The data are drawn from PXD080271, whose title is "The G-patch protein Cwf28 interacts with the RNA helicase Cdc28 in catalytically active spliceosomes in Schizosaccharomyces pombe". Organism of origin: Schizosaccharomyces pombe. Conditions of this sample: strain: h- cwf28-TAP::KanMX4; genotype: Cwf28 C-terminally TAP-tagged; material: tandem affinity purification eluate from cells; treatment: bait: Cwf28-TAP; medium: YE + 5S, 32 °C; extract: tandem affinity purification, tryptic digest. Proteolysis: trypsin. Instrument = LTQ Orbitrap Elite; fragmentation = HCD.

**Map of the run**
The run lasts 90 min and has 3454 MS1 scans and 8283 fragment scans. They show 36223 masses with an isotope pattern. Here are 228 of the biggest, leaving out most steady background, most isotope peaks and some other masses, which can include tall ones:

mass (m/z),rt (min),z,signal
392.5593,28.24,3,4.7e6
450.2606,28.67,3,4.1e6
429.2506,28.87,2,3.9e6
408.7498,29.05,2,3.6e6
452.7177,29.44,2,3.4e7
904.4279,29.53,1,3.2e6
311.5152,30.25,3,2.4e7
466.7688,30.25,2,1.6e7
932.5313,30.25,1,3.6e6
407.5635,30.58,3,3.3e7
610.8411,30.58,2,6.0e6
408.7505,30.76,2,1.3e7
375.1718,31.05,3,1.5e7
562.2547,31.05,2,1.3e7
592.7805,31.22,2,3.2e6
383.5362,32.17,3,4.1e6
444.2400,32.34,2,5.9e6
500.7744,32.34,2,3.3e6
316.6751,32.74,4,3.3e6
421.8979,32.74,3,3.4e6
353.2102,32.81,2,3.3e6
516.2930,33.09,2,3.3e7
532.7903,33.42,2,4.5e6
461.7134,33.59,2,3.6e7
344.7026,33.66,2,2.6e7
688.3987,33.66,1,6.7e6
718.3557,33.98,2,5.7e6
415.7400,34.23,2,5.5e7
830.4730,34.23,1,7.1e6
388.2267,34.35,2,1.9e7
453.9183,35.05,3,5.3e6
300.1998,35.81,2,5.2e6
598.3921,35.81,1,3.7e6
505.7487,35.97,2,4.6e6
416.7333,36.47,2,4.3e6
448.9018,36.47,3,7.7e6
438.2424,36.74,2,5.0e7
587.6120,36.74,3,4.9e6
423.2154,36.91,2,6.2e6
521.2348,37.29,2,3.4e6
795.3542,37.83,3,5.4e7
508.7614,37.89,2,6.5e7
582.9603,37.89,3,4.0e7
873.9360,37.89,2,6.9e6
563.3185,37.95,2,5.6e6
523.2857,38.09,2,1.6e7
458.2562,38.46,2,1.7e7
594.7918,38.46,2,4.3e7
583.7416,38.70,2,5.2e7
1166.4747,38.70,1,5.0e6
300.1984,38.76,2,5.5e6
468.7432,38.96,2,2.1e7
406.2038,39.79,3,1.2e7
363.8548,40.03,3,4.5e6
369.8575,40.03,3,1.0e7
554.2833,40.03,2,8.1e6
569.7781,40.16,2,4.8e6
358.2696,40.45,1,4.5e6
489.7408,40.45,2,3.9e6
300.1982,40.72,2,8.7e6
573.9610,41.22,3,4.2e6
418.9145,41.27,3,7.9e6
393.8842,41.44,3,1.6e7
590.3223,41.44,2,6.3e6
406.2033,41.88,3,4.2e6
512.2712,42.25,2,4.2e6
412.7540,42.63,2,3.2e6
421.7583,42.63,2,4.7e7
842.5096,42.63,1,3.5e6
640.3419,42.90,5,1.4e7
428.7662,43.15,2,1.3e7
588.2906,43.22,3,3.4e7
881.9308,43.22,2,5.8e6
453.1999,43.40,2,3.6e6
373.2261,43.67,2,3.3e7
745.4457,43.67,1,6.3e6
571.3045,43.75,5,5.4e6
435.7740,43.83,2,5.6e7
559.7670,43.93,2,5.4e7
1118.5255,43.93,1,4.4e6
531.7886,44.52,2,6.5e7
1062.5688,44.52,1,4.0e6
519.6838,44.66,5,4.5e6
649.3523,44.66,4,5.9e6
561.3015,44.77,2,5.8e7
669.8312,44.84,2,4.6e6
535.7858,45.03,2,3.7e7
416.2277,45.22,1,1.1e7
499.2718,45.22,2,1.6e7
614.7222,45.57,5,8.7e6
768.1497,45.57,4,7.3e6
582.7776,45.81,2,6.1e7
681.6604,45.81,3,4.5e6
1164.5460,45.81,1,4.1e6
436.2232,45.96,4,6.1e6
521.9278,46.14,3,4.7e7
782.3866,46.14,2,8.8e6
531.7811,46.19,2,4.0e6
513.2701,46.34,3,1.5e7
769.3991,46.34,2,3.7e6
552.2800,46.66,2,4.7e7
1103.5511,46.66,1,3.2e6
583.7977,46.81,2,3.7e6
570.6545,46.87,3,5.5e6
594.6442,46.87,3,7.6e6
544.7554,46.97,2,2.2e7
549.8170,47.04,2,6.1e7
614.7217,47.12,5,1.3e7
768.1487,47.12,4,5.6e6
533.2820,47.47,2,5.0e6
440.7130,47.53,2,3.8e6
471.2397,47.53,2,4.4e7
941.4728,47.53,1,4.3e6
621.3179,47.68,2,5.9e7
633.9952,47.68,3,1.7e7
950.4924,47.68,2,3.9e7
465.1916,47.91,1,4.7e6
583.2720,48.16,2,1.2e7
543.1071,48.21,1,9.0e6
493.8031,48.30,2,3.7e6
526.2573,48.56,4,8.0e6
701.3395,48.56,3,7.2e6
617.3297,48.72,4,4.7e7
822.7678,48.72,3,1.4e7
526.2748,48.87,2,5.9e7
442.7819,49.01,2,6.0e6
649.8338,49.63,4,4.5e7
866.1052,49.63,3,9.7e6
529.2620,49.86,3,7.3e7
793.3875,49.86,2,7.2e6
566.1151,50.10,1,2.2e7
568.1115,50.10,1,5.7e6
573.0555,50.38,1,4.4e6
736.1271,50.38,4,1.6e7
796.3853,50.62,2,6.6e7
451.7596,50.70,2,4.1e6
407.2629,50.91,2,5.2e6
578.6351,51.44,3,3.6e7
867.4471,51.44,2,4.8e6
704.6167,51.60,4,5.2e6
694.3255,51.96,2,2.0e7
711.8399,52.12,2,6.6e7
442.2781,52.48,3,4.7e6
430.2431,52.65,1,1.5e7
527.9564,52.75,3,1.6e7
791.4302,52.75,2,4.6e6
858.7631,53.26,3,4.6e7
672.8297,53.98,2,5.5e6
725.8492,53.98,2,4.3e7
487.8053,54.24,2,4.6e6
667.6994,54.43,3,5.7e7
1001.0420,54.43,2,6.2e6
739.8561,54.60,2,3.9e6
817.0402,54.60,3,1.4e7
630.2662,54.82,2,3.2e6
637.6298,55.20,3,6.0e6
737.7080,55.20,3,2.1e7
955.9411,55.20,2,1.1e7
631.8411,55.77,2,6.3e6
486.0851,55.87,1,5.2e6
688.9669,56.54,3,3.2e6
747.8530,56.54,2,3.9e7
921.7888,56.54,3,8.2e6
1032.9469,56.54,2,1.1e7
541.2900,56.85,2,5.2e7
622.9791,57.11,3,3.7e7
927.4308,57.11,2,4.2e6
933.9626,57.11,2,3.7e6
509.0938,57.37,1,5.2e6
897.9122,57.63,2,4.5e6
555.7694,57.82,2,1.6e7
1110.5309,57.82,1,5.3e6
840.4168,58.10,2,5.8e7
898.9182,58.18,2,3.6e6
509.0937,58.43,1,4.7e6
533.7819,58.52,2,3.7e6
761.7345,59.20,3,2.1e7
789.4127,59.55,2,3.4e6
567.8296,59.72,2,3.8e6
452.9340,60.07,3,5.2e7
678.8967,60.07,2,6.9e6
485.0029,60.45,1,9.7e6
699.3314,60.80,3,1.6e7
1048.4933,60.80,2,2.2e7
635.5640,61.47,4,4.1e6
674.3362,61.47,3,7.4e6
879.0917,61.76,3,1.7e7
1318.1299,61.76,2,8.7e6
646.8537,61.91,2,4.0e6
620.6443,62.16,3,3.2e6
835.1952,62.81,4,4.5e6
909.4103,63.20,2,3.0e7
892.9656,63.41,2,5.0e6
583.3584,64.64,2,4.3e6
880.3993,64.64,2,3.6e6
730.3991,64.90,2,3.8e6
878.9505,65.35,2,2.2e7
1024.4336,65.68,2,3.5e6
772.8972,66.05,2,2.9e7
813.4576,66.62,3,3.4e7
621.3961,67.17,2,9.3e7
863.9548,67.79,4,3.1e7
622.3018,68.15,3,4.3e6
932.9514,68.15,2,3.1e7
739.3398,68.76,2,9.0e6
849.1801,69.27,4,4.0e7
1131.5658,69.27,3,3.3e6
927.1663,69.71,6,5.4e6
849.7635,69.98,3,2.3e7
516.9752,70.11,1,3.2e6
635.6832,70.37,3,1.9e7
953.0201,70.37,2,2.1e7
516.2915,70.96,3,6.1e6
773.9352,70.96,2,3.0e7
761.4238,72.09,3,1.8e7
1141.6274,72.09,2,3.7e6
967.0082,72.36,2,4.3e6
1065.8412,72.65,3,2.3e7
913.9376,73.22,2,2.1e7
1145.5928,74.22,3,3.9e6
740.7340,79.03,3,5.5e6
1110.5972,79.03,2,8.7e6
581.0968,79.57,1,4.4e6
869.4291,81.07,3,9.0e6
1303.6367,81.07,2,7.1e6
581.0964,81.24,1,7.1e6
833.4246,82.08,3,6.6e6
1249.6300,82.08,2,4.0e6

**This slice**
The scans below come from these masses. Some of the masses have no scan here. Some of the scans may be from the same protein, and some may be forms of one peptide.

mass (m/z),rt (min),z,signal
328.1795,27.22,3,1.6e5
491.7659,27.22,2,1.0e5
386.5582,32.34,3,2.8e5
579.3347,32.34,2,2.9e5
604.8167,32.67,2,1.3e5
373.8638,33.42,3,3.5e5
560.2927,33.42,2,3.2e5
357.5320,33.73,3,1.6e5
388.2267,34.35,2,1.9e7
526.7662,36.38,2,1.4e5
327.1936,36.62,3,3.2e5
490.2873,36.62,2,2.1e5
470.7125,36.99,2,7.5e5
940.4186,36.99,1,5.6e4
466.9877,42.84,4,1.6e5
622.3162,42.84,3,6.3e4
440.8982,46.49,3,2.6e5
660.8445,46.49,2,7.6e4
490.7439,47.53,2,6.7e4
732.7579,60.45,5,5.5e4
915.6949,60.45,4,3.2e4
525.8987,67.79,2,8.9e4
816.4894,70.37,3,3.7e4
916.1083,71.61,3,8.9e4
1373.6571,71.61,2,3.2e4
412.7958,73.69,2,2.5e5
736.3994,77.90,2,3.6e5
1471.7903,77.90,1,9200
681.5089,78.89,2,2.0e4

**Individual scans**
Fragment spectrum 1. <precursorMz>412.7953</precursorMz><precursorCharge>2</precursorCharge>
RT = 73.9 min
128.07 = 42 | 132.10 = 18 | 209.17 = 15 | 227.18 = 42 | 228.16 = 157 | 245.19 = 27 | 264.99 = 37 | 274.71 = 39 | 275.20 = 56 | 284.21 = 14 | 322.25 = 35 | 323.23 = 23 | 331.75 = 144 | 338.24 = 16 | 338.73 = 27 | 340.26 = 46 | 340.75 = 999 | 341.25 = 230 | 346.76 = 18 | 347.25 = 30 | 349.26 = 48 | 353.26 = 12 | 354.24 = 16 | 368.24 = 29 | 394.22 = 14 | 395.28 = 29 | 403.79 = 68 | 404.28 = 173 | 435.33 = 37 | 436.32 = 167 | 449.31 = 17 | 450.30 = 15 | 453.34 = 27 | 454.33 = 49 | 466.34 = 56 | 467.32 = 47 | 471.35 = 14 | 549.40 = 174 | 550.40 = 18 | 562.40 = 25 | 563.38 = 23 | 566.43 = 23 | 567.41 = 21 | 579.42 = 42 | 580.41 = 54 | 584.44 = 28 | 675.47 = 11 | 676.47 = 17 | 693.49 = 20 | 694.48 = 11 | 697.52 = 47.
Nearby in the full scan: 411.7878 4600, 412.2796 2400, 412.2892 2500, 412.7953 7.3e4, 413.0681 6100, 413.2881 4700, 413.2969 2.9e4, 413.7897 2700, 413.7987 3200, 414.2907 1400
Matched peaks: nothing assigned
Best match: unidentified

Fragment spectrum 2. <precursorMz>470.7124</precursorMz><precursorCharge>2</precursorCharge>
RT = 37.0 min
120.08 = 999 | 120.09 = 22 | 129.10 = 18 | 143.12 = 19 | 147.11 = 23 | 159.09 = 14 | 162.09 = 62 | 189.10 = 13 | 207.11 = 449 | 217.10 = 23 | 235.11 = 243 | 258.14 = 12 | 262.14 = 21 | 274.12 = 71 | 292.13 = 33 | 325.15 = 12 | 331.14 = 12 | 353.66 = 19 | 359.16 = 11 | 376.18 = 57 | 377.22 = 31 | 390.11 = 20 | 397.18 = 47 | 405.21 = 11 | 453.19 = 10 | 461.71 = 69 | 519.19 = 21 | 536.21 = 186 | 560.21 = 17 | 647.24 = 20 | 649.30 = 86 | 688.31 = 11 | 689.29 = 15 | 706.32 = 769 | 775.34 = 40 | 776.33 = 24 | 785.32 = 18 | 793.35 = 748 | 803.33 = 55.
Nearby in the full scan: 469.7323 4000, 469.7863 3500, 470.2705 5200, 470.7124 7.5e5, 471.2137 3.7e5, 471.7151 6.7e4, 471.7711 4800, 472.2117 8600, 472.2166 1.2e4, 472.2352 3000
Matched peaks: 120.08 -> immonium F, 706.32 -> y6, 793.35 -> y7, 207.11 -> a2, 235.11 -> b2, 536.21 -> y4, 649.30 -> y5, 274.12 -> b3-H2O, 461.71 -> parent-H2O 2+, 376.18 -> y3, 397.18 -> y7 2+, 775.34 -> y7-H2O, 292.13 -> b3, 377.22 -> a4, 776.33 -> y7-NH3, 147.11 -> y1, 217.10 -> b2-H2O, 519.19 -> y4-NH3, 262.14 -> y2, 390.11 -> int C(+57.02)ND, 353.66 -> y6 2+, 129.10 -> y1-H2O, 689.29 -> y6-NH3, 325.15 -> y5 2+, 258.14 -> int SGL, 331.14 -> int GLC(+57.02), 688.31 -> y6-H2O, 359.16 -> y3-NH3, 405.21 -> b4
Best match: FSGLC(+57.02)NDK - near certain
Protein: Large ribosomal subunit protein eL28 (rpl44, O14069)

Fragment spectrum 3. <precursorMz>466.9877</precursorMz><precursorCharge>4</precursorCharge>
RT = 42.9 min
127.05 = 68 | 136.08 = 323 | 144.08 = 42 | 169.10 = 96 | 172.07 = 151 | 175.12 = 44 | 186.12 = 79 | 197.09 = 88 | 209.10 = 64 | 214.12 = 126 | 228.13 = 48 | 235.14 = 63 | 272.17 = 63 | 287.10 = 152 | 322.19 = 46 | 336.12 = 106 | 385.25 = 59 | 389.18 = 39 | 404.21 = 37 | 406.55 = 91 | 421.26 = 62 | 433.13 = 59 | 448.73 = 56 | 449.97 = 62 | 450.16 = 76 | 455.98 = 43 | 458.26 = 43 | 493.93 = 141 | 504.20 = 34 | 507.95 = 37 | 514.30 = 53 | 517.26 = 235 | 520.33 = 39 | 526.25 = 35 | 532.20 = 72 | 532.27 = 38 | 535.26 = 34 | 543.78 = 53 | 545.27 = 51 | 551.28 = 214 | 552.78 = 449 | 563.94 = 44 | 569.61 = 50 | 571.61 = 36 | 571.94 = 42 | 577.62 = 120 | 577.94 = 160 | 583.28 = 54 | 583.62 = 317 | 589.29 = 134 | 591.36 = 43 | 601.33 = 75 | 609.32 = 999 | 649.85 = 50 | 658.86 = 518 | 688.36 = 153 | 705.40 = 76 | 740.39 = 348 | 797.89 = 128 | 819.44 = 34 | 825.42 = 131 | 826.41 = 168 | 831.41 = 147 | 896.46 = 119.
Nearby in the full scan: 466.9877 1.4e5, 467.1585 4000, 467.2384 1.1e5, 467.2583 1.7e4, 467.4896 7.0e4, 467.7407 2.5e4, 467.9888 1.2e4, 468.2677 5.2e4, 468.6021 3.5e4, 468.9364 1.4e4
Matched peaks: 609.32 -> y11 2+, 658.86 -> y12 2+, 552.78 -> y10 2+, 740.39 -> y13 2+, 136.08 -> immonium Y, 517.26 -> y9 2+, 551.28 -> y15 3+, 826.41 -> y15 2+, 688.36 -> y6, 287.10 -> int NGD, 172.07 -> int NG, 493.93 -> y13 3+, 589.29 -> b11 2+, 825.42 -> y7, 797.89 -> y14 2+, 214.12 -> b2, 896.46 -> y8, 336.12 -> int GDY, 406.55 -> y11 3+, 197.09 -> b2-NH3, 186.12 -> a2, 450.16 -> int NGDY, 601.33 -> y5, 532.20 -> b5-NH3, 209.10 -> int AH, 272.17 -> y2, 421.26 -> int VLAH, 385.25 -> y3, 448.73 -> y8 2+, 543.78 -> y10-H2O 2+, 514.30 -> y4, 649.85 -> y12-H2O 2+, 322.19 -> int LAH, 175.12 -> y1, 144.08 -> int NG-CO, 532.27 -> y14 3+, 404.21 -> y7-H2O 2+
Best match: VNGDYVLAHAHSSELPR - near certain
Protein: Large ribosomal subunit protein uL18A (rpl501, P52822) (or a close relative)

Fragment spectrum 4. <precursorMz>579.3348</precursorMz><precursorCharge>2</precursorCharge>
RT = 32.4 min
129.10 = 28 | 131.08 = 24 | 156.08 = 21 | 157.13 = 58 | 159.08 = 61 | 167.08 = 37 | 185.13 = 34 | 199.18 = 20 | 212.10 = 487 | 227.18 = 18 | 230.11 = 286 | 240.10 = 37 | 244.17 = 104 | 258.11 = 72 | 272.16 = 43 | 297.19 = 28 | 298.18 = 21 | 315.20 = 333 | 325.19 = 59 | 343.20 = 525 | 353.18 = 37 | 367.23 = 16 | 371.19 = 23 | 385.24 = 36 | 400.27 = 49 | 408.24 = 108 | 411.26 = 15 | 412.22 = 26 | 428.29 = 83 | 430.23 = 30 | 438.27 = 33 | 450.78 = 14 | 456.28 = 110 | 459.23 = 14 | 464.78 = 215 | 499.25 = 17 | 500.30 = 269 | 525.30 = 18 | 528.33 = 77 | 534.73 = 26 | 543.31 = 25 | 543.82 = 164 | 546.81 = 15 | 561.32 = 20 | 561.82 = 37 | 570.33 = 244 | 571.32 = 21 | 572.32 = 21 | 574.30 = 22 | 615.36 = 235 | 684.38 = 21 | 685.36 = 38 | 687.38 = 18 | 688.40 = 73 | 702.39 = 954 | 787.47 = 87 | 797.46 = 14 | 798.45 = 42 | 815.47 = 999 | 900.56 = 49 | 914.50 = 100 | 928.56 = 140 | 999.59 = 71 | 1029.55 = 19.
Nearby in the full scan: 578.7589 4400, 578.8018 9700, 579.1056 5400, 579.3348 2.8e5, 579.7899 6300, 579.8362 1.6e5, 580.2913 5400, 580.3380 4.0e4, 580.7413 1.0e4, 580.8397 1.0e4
Matched peaks: 815.47 -> y7, 702.39 -> y6, 343.20 -> b4, 212.10 -> b3-H2O, 315.20 -> a4, 230.11 -> b3, 500.30 -> y9 2+, 570.33 -> parent-H2O 2+, 615.36 -> y5, 464.78 -> y8 2+, 543.82 -> y10 2+, 928.56 -> y8, 456.28 -> b5, 408.24 -> y7 2+, 244.17 -> y2, 914.50 -> b9, 428.29 -> a5, 528.33 -> y4, 999.59 -> y9, 159.08 -> b2, 325.19 -> b4-H2O, 157.13 -> int AI-CO, 400.27 -> y3, 272.16 -> int SAI, 798.45 -> y7-NH3, 685.36 -> y6-NH3, 385.24 -> int SAIL, 185.13 -> int AI, 438.27 -> b5-H2O, 129.10 -> y1-H2O, 543.31 -> b6, 131.08 -> a2, 684.38 -> y6-H2O, 199.18 -> int IL-CO, 525.30 -> b6-H2O, 227.18 -> int IL, 459.23 -> int SSQR, 797.46 -> y7-H2O
Best match: ASAILSSQRPK - near certain
Protein: Large ribosomal subunit protein eL28 (rpl44, O14069)

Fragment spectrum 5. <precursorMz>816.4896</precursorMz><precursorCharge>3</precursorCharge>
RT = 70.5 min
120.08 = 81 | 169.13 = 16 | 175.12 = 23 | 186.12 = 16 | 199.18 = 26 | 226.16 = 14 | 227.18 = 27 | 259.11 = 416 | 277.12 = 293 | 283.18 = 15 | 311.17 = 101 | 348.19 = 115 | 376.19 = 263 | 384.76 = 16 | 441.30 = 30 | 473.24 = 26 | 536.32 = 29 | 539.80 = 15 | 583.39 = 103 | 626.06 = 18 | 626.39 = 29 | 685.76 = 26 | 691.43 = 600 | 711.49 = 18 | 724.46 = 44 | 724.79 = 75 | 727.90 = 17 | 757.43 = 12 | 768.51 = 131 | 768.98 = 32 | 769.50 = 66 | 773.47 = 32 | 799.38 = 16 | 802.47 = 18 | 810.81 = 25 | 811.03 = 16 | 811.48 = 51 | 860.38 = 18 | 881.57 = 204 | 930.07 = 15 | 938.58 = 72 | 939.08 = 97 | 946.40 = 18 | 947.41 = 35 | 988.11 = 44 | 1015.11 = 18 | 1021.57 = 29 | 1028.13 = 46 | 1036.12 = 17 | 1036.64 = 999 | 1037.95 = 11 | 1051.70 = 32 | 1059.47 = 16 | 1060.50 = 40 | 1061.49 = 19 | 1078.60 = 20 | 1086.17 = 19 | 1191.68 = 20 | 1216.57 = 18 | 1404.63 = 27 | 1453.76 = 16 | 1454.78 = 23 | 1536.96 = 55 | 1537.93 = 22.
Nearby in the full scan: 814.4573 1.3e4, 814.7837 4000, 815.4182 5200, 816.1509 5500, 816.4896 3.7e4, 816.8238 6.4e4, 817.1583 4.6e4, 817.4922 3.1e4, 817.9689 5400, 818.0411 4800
Matched peaks: 1036.64 -> y19 2+, 691.43 -> y19 3+, 259.11 -> b2-H2O, 277.12 -> b2, 376.19 -> b3, 881.57 -> y16 2+, 768.51 -> y7, 348.19 -> a3, 583.39 -> y5, 311.17 -> int PVN, 939.08 -> y17 2+ M+1, 120.08 -> immonium F, 938.58 -> y17 2+, 1536.96 -> y14, 1028.13 -> y19-NH3 2+, 988.11 -> y18 2+, 773.47 -> y21 3+, 1051.70 -> y10, 768.98 -> y14 2+, 441.30 -> y8 2+, 536.32 -> int PVNPK, 227.18 -> int LI, 473.24 -> b4, 199.18 -> int LI-CO, 810.81 -> parent-NH3 3+, 175.12 -> y1, 1086.17 -> y20 2+, 711.49 -> y6, 384.76 -> y7 2+, 186.12 -> int GK, 930.07 -> y17-NH3 2+, 283.18 -> int GKP, 226.16 -> int PK
Best match: (+42.01)-SFVPVNPKPFLQGLIGKPVLVR - near certain
Protein: Small nuclear ribonucleoprotein F (smf1, O59734)

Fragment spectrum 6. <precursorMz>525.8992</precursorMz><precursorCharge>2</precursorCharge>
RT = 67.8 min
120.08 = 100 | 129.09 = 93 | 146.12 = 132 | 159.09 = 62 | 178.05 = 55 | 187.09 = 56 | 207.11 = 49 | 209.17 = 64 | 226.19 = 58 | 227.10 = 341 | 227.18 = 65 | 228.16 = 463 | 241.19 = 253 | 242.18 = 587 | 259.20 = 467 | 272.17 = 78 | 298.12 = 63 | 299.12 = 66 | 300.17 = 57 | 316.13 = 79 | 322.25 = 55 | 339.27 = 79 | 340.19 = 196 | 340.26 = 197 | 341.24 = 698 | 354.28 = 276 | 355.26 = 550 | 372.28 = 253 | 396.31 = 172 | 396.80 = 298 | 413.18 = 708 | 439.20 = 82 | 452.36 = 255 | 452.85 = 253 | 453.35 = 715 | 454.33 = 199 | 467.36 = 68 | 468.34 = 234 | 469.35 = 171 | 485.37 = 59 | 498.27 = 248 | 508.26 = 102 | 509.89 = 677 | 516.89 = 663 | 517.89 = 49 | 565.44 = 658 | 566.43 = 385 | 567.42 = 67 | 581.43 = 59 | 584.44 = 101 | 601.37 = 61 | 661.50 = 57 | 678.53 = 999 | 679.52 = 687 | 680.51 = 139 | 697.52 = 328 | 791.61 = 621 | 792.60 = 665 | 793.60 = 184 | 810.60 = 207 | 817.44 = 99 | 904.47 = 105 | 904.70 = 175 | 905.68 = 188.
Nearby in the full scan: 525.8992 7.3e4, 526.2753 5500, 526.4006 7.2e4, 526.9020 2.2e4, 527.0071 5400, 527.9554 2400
Matched peaks: nothing assigned
Best match: not identified

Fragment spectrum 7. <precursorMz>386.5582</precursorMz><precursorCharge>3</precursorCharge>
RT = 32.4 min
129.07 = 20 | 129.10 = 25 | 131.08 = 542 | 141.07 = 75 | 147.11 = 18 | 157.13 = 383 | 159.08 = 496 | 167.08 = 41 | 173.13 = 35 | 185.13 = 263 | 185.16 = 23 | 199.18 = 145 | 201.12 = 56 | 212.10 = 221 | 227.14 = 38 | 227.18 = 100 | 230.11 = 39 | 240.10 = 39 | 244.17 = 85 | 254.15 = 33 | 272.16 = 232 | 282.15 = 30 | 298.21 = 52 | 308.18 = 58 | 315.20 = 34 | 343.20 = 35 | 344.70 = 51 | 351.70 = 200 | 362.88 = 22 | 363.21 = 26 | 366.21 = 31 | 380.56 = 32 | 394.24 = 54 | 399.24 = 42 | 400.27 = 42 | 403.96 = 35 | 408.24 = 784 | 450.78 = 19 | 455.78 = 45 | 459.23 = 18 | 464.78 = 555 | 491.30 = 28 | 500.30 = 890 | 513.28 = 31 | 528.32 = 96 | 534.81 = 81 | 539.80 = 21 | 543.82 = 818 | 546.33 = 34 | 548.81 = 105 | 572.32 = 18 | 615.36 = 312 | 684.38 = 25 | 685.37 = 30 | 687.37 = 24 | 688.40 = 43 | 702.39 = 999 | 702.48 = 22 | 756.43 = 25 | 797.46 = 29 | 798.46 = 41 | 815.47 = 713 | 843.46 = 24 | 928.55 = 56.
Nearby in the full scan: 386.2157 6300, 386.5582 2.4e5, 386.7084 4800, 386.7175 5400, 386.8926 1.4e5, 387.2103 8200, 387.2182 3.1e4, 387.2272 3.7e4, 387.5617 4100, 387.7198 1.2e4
The same neutral mass as scan 4, in a different charge state and at about the same time. Shared peaks include scan 4's y5, y6, y7, y7 2+, y8, y8 2+, y9 2+ and y10 2+.
Matched peaks: 702.39 -> y6, 500.30 -> y9 2+, 543.82 -> y10 2+, 408.24 -> y7 2+, 815.47 -> y7, 464.78 -> y8 2+, 131.08 -> a2, 159.08 -> b2, 157.13 -> int AI-CO, 615.36 -> y5, 185.13 -> int AI, 272.16 -> int SAI, 212.10 -> b3-H2O, 351.70 -> y6 2+, 199.18 -> int IL-CO, 227.18 -> int IL, 528.32 -> y4, 244.17 -> y2, 534.81 -> y10-H2O 2+, 141.07 -> b2-H2O, 308.18 -> y5 2+, 201.12 -> int LS, 928.55 -> y8, 298.21 -> int AIL, 455.78 -> y8-H2O 2+, 399.24 -> y7-H2O 2+, 400.27 -> y3, 230.11 -> b3, 227.14 -> y2-NH3, 343.20 -> b4, 173.13 -> int LS-CO, 315.20 -> a4, 254.15 -> int SAI-H2O, 380.56 -> parent-H2O 3+, 797.46 -> y7-H2O, 491.30 -> y9-H2O 2+, 363.21 -> y10 3+ M+1, 684.38 -> y6-H2O, 129.10 -> y1-H2O, 362.88 -> y10 3+, 459.23 -> int SSQR, 147.11 -> y1
Best match: ASAILSSQRPK - near certain
Protein: Large ribosomal subunit protein eL28 (rpl44, O14069)

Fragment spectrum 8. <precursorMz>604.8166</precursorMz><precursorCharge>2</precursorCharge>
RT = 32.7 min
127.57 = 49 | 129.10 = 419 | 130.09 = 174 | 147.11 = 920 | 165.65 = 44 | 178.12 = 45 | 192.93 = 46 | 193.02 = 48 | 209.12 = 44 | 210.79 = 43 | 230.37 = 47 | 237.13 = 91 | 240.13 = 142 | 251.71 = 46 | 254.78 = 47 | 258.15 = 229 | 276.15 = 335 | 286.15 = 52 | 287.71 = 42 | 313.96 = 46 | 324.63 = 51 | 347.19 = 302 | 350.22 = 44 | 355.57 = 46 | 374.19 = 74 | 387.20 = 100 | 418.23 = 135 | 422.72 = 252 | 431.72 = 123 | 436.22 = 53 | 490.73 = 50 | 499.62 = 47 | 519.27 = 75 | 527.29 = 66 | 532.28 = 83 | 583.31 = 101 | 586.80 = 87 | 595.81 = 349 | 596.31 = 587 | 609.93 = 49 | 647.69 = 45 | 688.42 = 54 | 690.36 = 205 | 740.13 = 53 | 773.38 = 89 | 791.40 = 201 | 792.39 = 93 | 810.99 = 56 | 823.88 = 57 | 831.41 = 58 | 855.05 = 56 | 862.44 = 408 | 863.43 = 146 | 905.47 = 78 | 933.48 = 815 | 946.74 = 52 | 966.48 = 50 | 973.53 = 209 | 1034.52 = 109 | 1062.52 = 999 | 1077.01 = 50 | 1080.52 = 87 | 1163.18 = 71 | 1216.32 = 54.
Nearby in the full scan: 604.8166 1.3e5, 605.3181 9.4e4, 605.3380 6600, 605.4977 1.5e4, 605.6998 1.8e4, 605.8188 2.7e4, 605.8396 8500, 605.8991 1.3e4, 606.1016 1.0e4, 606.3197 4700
Matched peaks: 1062.52 -> b9, 147.11 -> y1, 933.48 -> b8, 596.31 -> parent-NH3 2+, 129.10 -> y1-H2O, 862.44 -> b7, 595.81 -> parent-H2O 2+, 276.15 -> y2, 347.19 -> y3, 422.72 -> b7-H2O 2+, 258.15 -> y2-H2O, 690.36 -> b5, 791.40 -> b6, 130.09 -> y1-NH3, 418.23 -> y4, 431.72 -> b7 2+, 1034.52 -> y9-H2O, 387.20 -> b6-H2O 2+, 905.47 -> y8-H2O, 519.27 -> y5, 527.29 -> b4, 286.15 -> b2
Best match: REQLYTAAEK - toss-up; alternatively REQIYTAAEK - toss-up
Protein: Large ribosomal subunit protein eL19A (rpl1901, P05734) (or a close relative)

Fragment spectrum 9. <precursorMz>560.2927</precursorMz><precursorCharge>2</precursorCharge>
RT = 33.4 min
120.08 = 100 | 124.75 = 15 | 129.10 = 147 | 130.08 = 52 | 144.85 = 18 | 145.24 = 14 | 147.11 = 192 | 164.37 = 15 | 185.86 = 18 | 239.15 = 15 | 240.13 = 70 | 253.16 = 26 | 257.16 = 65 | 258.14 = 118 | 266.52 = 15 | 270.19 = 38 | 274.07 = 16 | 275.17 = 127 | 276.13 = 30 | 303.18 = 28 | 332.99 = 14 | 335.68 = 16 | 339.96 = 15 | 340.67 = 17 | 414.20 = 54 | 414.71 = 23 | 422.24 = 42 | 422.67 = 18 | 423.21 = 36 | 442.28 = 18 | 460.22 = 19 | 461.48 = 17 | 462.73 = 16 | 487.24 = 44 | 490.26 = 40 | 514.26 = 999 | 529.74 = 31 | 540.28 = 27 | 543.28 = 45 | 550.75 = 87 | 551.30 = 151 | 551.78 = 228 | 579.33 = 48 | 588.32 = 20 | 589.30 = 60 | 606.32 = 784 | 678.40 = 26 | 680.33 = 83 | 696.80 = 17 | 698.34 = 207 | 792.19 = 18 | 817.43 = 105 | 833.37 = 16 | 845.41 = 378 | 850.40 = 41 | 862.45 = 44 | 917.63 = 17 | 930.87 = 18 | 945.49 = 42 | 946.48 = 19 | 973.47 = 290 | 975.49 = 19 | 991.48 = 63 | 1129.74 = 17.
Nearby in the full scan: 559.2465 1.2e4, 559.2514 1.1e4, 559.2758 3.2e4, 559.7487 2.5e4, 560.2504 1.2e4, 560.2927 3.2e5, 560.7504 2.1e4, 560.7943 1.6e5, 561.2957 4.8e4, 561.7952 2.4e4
Matched peaks: 514.26 -> b4, 606.32 -> y5, 845.41 -> b7, 973.47 -> b8, 551.78 -> parent-NH3 2+, 698.34 -> b6, 551.30 -> parent-H2O 2+, 275.17 -> y2, 258.14 -> y2-NH3, 680.33 -> b6-H2O, 257.16 -> y2-H2O, 589.30 -> y5-NH3, 414.20 -> b7-H2O 2+, 487.24 -> b8 2+, 422.24 -> y3, 850.40 -> y7, 270.19 -> b2, 423.21 -> b7 2+, 276.13 -> int FQ, 253.16 -> b2-NH3, 588.32 -> y5-H2O, 460.22 -> int PSFQ, 340.67 -> b6-H2O 2+, 833.37 -> y7-NH3
Best match: IREDPSFQK - near certain
Protein: Large ribosomal subunit protein uL18A (rpl501, P52822) (or a close relative)

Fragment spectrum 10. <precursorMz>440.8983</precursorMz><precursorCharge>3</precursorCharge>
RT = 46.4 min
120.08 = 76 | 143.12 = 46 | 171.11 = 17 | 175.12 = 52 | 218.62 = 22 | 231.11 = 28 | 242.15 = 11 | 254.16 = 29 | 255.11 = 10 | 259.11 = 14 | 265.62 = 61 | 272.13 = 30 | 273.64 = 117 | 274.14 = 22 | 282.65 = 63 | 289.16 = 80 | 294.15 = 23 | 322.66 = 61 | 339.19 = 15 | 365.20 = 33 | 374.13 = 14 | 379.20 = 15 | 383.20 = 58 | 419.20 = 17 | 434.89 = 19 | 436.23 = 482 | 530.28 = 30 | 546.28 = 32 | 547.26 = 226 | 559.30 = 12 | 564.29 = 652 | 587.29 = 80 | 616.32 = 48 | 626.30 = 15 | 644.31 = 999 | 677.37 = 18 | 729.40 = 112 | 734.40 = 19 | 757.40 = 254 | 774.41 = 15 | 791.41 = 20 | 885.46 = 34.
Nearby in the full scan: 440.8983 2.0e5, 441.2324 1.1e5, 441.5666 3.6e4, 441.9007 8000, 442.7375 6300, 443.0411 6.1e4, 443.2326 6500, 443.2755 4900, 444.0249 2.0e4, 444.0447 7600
Matched peaks: 644.31 -> b6, 564.29 -> y4, 436.23 -> y3, 757.40 -> b7, 547.26 -> y4-NH3, 729.40 -> a7, 587.29 -> b5, 289.16 -> y2, 120.08 -> immonium F, 282.65 -> y4 2+, 322.66 -> b6 2+, 383.20 -> b3, 175.12 -> y1, 616.32 -> a6, 143.12 -> int GI-CO, 885.46 -> b8, 546.28 -> y4-H2O, 272.13 -> y2-NH3, 254.16 -> b2, 294.15 -> b5 2+, 218.62 -> y3 2+, 791.41 -> y7, 434.89 -> parent-H2O 3+, 677.37 -> y5, 419.20 -> y3-NH3, 171.11 -> int GI, 626.30 -> b6-H2O, 339.19 -> y5 2+, 379.20 -> b7 2+, 559.30 -> a5, 242.15 -> int IQ
Best match: RPEFGGIQFNR - near certain
Protein: Large ribosomal subunit protein eL28 (rpl44, O14069)

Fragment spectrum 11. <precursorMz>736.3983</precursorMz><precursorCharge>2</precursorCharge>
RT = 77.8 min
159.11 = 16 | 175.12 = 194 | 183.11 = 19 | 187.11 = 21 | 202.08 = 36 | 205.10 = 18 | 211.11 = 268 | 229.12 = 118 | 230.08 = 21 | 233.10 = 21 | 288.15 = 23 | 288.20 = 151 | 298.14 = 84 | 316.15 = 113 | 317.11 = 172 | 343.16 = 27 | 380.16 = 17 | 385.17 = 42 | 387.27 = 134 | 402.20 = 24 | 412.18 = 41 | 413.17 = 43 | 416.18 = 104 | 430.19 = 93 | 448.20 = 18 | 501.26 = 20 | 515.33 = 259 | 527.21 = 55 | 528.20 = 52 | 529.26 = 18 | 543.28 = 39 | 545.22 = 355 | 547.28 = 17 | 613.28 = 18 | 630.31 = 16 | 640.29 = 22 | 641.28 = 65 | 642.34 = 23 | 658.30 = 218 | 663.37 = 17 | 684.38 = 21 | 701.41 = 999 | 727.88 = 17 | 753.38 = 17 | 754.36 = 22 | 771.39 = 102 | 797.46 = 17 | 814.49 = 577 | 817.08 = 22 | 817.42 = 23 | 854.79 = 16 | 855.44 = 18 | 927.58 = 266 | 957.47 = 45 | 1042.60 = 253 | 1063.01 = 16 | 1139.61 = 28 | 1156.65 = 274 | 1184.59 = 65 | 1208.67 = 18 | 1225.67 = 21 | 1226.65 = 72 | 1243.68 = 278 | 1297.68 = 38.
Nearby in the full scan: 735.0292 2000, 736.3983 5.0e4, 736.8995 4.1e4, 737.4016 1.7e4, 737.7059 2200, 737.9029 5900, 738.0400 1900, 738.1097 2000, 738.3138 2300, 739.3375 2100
Matched peaks: 701.41 -> y5, 814.49 -> y6, 545.22 -> b5, 1243.68 -> y10, 1156.65 -> y9, 211.11 -> b2-H2O, 927.58 -> y7, 515.33 -> y4, 1042.60 -> y8, 658.30 -> b6, 175.12 -> y1, 317.11 -> int SND, 288.20 -> y2, 387.27 -> y3, 229.12 -> b2, 316.15 -> b3, 416.18 -> int VSND, 771.39 -> b7, 430.19 -> b4, 298.14 -> b3-H2O, 1226.65 -> y10-NH3, 641.28 -> b6-NH3, 1184.59 -> b10, 527.21 -> b5-H2O, 528.20 -> b5-NH3, 957.47 -> b8, 413.17 -> b4-NH3, 412.18 -> b4-H2O, 1297.68 -> b11, 202.08 -> int SN, 1139.61 -> y9-NH3, 343.16 -> int NDL, 402.20 -> a4, 288.15 -> a3, 640.29 -> b6-H2O, 754.36 -> b7-NH3, 187.11 -> int VS, 684.38 -> y5-NH3, 1225.67 -> y10-H2O, 230.08 -> int ND, 797.46 -> y6-NH3, 727.88 -> parent-NH3 2+, 753.38 -> b7-H2O, 663.37 -> y11-NH3 2+, 630.31 -> a6, 159.11 -> int VS-CO
Best match: (+42.01)-SVSNDLIWQVIR - near certain
Protein: Large ribosomal subunit protein eL28 (rpl44, O14069)

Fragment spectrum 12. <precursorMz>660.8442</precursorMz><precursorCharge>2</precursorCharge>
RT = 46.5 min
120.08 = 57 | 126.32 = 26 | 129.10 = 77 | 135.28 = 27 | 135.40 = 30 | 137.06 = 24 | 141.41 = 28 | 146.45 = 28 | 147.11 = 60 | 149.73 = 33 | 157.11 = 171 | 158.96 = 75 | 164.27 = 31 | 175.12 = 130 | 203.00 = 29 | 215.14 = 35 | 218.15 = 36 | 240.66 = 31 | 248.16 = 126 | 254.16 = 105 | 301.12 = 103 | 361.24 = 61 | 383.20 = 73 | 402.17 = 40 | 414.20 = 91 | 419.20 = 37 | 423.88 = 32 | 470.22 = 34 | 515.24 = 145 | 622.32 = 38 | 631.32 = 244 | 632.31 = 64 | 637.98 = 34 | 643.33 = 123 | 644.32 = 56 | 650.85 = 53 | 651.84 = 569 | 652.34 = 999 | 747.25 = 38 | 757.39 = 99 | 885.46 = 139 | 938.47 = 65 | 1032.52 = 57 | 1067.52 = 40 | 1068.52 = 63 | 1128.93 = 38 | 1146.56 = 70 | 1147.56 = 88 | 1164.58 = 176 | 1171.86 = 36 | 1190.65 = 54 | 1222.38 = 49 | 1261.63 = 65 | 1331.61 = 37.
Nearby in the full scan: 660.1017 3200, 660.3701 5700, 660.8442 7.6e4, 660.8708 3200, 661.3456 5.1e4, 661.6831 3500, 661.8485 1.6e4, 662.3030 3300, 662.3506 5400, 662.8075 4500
Same neutral mass as scan 10, at another charge and at about the same time. Shared peaks include scan 10's b2, b3, b6, b7, b8 and y1.
Matched peaks: 652.34 -> parent-NH3 2+, 651.84 -> parent-H2O 2+, 1164.58 -> y10, 157.11 -> y1-H2O, 885.46 -> b8, 175.12 -> y1, 254.16 -> b2, 757.39 -> b7, 1147.56 -> y10-NH3, 383.20 -> b3, 1146.56 -> b10, 938.47 -> y8, 1032.52 -> b9, 120.08 -> immonium F, 644.32 -> b6, 1067.52 -> y9, 419.20 -> y3-NH3
Best match: RPEFGGIQFNR - near certain
Protein: Large ribosomal subunit protein eL28 (rpl44, O14069)

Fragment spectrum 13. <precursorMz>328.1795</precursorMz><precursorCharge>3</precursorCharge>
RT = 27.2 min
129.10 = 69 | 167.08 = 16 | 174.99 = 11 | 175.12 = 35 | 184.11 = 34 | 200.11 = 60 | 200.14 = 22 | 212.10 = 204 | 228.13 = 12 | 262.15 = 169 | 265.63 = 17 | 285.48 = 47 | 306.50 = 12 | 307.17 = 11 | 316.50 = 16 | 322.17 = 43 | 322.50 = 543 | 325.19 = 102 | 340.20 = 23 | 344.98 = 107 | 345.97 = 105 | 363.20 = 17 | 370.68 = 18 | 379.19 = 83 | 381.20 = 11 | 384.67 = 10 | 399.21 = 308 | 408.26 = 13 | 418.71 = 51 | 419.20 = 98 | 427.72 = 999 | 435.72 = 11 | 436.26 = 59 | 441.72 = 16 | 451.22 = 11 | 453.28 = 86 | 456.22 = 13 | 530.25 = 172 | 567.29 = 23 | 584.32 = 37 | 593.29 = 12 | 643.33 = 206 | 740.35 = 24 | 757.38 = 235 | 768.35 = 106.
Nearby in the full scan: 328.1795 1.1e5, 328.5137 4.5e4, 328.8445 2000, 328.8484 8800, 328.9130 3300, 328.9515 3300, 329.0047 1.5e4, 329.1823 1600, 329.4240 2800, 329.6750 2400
Matched peaks: 427.72 -> y7 2+, 322.50 -> parent-NH3 3+, 399.21 -> y3, 757.38 -> y6, 643.33 -> y5, 212.10 -> int PN, 530.25 -> y4, 262.15 -> y2, 325.19 -> int PNL, 419.20 -> y7-NH3 2+, 453.28 -> b4, 379.19 -> y6 2+, 200.11 -> y3 2+, 436.26 -> b4-NH3, 418.71 -> y7-H2O 2+, 285.48 -> y7 3+, 322.17 -> y5 2+, 584.32 -> b5, 175.12 -> y1, 184.11 -> int PN-CO, 740.35 -> y6-NH3, 567.29 -> b5-NH3, 340.20 -> b3, 200.14 -> int NL-CO, 370.68 -> y6-NH3 2+, 265.63 -> y4 2+, 456.22 -> int PNLM, 228.13 -> int NL, 593.29 -> int PNLMH, 381.20 -> y3-H2O
Best match: KPNLMHSR - near certain
Protein: Large ribosomal subunit protein eL19A (rpl1901, P05734) (or a close relative)

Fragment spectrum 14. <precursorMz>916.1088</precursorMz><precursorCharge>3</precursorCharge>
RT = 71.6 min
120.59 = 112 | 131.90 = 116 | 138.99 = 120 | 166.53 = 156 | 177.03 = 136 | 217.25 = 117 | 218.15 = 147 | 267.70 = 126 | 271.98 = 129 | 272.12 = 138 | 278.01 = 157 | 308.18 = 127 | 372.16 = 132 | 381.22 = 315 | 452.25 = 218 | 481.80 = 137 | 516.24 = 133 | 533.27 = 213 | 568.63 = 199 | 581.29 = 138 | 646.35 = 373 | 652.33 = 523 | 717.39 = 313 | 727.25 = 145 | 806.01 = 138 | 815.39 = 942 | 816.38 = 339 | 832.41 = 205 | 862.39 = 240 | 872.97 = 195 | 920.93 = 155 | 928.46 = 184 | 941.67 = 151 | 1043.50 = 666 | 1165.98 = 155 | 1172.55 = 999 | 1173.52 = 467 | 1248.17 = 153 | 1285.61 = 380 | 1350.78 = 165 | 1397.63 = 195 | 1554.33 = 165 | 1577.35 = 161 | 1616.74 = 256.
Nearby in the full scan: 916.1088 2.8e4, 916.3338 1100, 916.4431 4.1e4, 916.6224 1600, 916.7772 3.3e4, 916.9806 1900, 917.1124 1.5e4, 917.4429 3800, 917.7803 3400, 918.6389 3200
Matched peaks: 1172.55 -> y10, 815.39 -> y7, 1043.50 -> y9, 652.33 -> y6, 1285.61 -> y11, 646.35 -> b6, 381.22 -> y3, 717.39 -> b7, 452.25 -> y4, 533.27 -> b5, 832.41 -> b8, 928.46 -> y8, 920.93 -> y16-NH3 2+, 218.15 -> y2, 272.12 -> int AEA, 581.29 -> y5, 516.24 -> b5-NH3
Best match: QFSGLIADGIESDQLEDIYAEAYAK - near certain
Protein: Large ribosomal subunit protein uL18A (rpl501, P52822) (or a close relative)

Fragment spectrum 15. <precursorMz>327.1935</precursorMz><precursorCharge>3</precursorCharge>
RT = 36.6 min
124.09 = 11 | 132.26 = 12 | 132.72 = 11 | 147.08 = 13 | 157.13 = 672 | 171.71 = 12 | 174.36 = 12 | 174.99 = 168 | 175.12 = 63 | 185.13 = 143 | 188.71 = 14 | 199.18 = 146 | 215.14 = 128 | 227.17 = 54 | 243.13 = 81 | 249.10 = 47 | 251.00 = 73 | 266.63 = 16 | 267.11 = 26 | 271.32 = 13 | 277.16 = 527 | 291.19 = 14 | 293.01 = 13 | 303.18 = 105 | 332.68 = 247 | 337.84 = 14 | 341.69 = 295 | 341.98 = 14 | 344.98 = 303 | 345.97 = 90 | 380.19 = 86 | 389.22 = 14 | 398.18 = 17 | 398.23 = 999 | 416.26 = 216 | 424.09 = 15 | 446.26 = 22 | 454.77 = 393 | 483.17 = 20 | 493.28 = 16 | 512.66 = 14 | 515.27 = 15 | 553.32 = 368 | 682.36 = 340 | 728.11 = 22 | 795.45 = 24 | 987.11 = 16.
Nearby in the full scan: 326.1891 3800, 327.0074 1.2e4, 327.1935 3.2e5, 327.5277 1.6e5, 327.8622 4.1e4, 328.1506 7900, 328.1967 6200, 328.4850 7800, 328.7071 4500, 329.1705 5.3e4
Matched peaks: 398.23 -> y6 2+, 157.13 -> a2, 277.16 -> y4 2+, 454.77 -> y7 2+, 553.32 -> y4, 682.36 -> y5, 341.69 -> y5 2+, 332.68 -> y5-H2O 2+, 416.26 -> y3, 199.18 -> int LI-CO, 185.13 -> b2, 215.14 -> int IE-CO, 303.18 -> y2, 380.19 -> int IEH, 243.13 -> int IE, 175.12 -> y1, 227.17 -> int LI, 249.10 -> int EH-H2O, 267.11 -> int EH, 795.45 -> y6, 446.26 -> y7-NH3 2+, 389.22 -> y6-H2O 2+
Best match: ALIEHIQR - near certain
Protein: Large ribosomal subunit protein eL19A (rpl1901, P05734) (or a close relative)

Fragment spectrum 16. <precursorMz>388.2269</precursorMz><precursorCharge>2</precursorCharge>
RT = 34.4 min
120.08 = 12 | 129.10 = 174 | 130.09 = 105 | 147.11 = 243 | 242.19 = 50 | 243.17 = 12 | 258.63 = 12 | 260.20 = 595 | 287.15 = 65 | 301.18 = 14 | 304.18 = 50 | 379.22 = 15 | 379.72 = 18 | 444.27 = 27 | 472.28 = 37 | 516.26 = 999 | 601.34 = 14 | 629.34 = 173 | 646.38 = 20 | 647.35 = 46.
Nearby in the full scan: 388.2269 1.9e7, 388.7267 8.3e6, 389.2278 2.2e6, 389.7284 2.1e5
Matched peaks: nothing assigned
Best match: unassigned

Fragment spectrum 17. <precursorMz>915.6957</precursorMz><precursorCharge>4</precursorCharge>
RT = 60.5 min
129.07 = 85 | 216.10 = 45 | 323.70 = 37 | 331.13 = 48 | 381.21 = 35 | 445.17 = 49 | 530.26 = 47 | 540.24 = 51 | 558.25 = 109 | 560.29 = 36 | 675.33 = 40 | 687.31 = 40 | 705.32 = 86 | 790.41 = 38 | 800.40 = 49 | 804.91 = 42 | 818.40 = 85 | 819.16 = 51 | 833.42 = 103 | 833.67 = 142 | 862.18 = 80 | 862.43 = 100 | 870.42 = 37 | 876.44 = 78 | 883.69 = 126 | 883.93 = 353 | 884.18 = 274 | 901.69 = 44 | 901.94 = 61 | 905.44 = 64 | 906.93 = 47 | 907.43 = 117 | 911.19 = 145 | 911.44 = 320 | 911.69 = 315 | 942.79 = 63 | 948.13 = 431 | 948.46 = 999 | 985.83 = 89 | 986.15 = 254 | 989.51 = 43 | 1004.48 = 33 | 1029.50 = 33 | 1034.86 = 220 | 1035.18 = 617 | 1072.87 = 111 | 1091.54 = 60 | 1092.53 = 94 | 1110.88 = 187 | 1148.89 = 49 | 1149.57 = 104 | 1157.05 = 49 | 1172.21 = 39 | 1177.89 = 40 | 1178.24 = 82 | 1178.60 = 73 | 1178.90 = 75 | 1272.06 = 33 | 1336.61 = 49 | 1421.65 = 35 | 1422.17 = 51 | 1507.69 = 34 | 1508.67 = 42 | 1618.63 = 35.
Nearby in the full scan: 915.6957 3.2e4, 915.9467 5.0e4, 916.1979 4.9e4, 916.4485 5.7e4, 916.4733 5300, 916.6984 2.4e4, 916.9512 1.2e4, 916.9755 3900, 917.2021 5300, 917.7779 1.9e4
Matched peaks: 948.46 -> y24 3+ M+1, 948.13 -> y24 3+, 911.44 -> parent-NH3 4+, 911.69 -> parent-NH3 4+ M+1, 1034.86 -> y26 3+, 911.19 -> parent-H2O 4+, 558.25 -> b7, 985.83 -> y25 3+, 705.32 -> b8, 818.40 -> b9, 129.07 -> b2, 876.44 -> y7, 1091.54 -> y28 3+, 540.24 -> b7-H2O, 800.40 -> b9-H2O, 445.17 -> b6, 1148.89 -> y30 3+, 331.13 -> b4, 530.26 -> a7, 216.10 -> b3, 989.51 -> y8, 687.31 -> b8-H2O, 1177.89 -> y31 3+, 790.41 -> a9, 323.70 -> y5 2+, 381.21 -> y6 2+, 1507.69 -> b28 2+
Best match: GASDGGLFIPHSPNRFPGFDIETEELDDETLRK - very likely
Protein: Large ribosomal subunit protein uL18A (rpl501, P52822) (or a close relative)

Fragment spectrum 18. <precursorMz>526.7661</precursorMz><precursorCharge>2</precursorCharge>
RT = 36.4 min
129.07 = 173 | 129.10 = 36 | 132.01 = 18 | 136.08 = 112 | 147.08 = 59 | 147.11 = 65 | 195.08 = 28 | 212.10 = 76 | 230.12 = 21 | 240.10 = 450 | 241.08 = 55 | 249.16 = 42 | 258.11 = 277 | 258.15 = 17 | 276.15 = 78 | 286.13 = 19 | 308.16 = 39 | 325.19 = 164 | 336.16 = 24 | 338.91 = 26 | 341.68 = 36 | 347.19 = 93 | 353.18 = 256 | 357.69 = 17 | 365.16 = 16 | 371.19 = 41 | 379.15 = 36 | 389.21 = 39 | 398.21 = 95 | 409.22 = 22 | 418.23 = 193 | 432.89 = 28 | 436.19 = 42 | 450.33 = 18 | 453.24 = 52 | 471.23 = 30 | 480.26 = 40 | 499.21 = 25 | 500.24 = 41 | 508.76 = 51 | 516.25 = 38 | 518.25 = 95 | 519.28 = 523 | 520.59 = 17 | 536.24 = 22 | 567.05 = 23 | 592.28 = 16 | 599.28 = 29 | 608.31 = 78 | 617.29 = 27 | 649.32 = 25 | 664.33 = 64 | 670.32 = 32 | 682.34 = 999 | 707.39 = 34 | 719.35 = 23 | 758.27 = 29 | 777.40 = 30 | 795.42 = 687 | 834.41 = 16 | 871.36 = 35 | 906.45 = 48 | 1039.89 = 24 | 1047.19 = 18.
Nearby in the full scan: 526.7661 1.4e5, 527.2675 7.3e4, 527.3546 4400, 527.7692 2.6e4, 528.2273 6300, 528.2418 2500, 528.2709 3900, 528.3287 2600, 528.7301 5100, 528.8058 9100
Matched peaks: 682.34 -> y6, 795.42 -> y7, 519.28 -> y5, 240.10 -> b2-H2O, 258.11 -> b2, 353.18 -> b3-H2O, 418.23 -> y4, 136.08 -> immonium Y, 398.21 -> y7 2+, 518.25 -> parent-NH3 2+, 347.19 -> y3, 276.15 -> y2, 147.11 -> y1, 664.33 -> y6-H2O, 241.08 -> b2-NH3, 453.24 -> y8-H2O 2+, 906.45 -> y8-NH3, 371.19 -> b3, 389.21 -> y7-H2O 2+, 516.25 -> b4-H2O, 129.10 -> y1-H2O, 341.68 -> y6 2+, 617.29 -> b5-H2O, 336.16 -> int YTA, 230.12 -> a2, 258.15 -> y2-H2O
Best match: EQLYTAAEK - toss-up; alternatively EQIYTAAEK - toss-up
Protein: Large ribosomal subunit protein eL19A (rpl1901, P05734) (or a close relative)

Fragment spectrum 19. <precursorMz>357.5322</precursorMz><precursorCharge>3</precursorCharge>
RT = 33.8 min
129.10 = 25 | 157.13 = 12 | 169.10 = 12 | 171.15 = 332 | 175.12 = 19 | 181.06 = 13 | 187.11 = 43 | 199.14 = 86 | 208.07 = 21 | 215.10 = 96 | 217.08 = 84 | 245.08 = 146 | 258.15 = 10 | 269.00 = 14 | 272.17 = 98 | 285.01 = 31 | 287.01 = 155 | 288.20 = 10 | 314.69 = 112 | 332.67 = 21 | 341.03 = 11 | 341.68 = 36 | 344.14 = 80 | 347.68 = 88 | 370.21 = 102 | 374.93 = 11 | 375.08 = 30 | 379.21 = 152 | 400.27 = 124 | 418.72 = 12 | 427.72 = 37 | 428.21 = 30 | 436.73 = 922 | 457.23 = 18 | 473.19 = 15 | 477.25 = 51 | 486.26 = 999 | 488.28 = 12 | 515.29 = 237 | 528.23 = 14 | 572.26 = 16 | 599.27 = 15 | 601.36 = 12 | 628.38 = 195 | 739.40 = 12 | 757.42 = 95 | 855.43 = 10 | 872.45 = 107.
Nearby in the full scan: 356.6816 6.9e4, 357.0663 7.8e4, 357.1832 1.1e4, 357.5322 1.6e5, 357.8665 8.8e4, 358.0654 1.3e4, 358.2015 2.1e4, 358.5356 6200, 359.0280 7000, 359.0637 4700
Matched peaks: 486.26 -> y8 2+, 436.73 -> y7 2+, 171.15 -> a2, 515.29 -> y4, 628.38 -> y5, 379.21 -> y6 2+, 245.08 -> int DE, 400.27 -> y3, 314.69 -> y5 2+, 872.45 -> y7, 370.21 -> y6-H2O 2+, 272.17 -> y2, 215.10 -> int VD, 757.42 -> y6, 199.14 -> b2, 217.08 -> int DE-CO, 344.14 -> int VDE, 477.25 -> y8-H2O 2+, 187.11 -> int VD-CO, 427.72 -> y7-H2O 2+, 428.21 -> y7-NH3 2+, 175.12 -> y1, 457.23 -> int VDEL, 473.19 -> int DELD, 855.43 -> y7-NH3, 258.15 -> y4 2+
Best match: VVDELDKPR - near certain
Protein: Uncharacterized protein C1393.12 (SPCC1393.12, O94724)

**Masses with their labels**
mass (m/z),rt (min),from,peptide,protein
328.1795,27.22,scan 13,KPNLMHSR,rpl1901 (or a close relative)
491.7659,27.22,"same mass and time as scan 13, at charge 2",KPNLMHSR,rpl1901 (or a close relative)
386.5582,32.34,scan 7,ASAILSSQRPK,rpl44
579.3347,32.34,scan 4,ASAILSSQRPK,rpl44
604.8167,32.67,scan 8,REQLYTAAEK (I or L uncertain),rpl1901 (or a close relative)
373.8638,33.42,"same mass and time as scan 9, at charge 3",IREDPSFQK,rpl501 (or a close relative)
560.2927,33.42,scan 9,IREDPSFQK,rpl501 (or a close relative)
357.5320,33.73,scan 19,VVDELDKPR,SPCC1393.12
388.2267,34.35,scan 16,unassigned,-
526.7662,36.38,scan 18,EQLYTAAEK (I or L uncertain),rpl1901 (or a close relative)
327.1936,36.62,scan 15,ALIEHIQR,rpl1901 (or a close relative)
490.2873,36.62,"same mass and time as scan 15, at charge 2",ALIEHIQR,rpl1901 (or a close relative)
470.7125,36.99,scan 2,FSGLC(+57.02)NDK,rpl44
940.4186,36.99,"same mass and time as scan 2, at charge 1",FSGLC(+57.02)NDK,rpl44
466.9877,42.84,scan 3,VNGDYVLAHAHSSELPR,rpl501 (or a close relative)
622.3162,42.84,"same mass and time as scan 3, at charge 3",VNGDYVLAHAHSSELPR,rpl501 (or a close relative)
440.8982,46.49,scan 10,RPEFGGIQFNR,rpl44
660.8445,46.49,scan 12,RPEFGGIQFNR,rpl44
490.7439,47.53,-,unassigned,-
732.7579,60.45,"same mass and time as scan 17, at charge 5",GASDGGLFIPHSPNRFPGFDIETEELDDETLRK,rpl501 (or a close relative)
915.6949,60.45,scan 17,GASDGGLFIPHSPNRFPGFDIETEELDDETLRK,rpl501 (or a close relative)
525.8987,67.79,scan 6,unassigned,-
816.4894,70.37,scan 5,(+42.01)-SFVPVNPKPFLQGLIGKPVLVR,smf1
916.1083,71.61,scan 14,QFSGLIADGIESDQLEDIYAEAYAK,rpl501 (or a close relative)
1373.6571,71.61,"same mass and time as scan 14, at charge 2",QFSGLIADGIESDQLEDIYAEAYAK,rpl501 (or a close relative)
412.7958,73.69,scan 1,unassigned,-
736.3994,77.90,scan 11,(+42.01)-SVSNDLIWQVIR,rpl44
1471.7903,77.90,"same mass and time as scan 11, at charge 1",(+42.01)-SVSNDLIWQVIR,rpl44
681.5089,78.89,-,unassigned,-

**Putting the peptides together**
- Scans 2, 4, 7, 10, 11 and 12: 4 peptides of Large ribosomal subunit protein eL28 (rpl44, O14069). These scans cover residues 2-13, 22-32, 45-52 and 120-130 of its 134 residues.
- Scans 3, 9, 14 and 17: 4 peptides of Large ribosomal subunit protein uL18A (rpl501, P52822). These scans cover residues 69-85, 165-197 and 222-255 of its 294 residues. Each could also come from a close relative.
- Scans 8, 13, 15 and 18: 4 peptides of Large ribosomal subunit protein eL19A (rpl1901, P05734). These scans cover residues 53-60, 137-144 and 181-190 of its 193 residues. Each could also come from a close relative.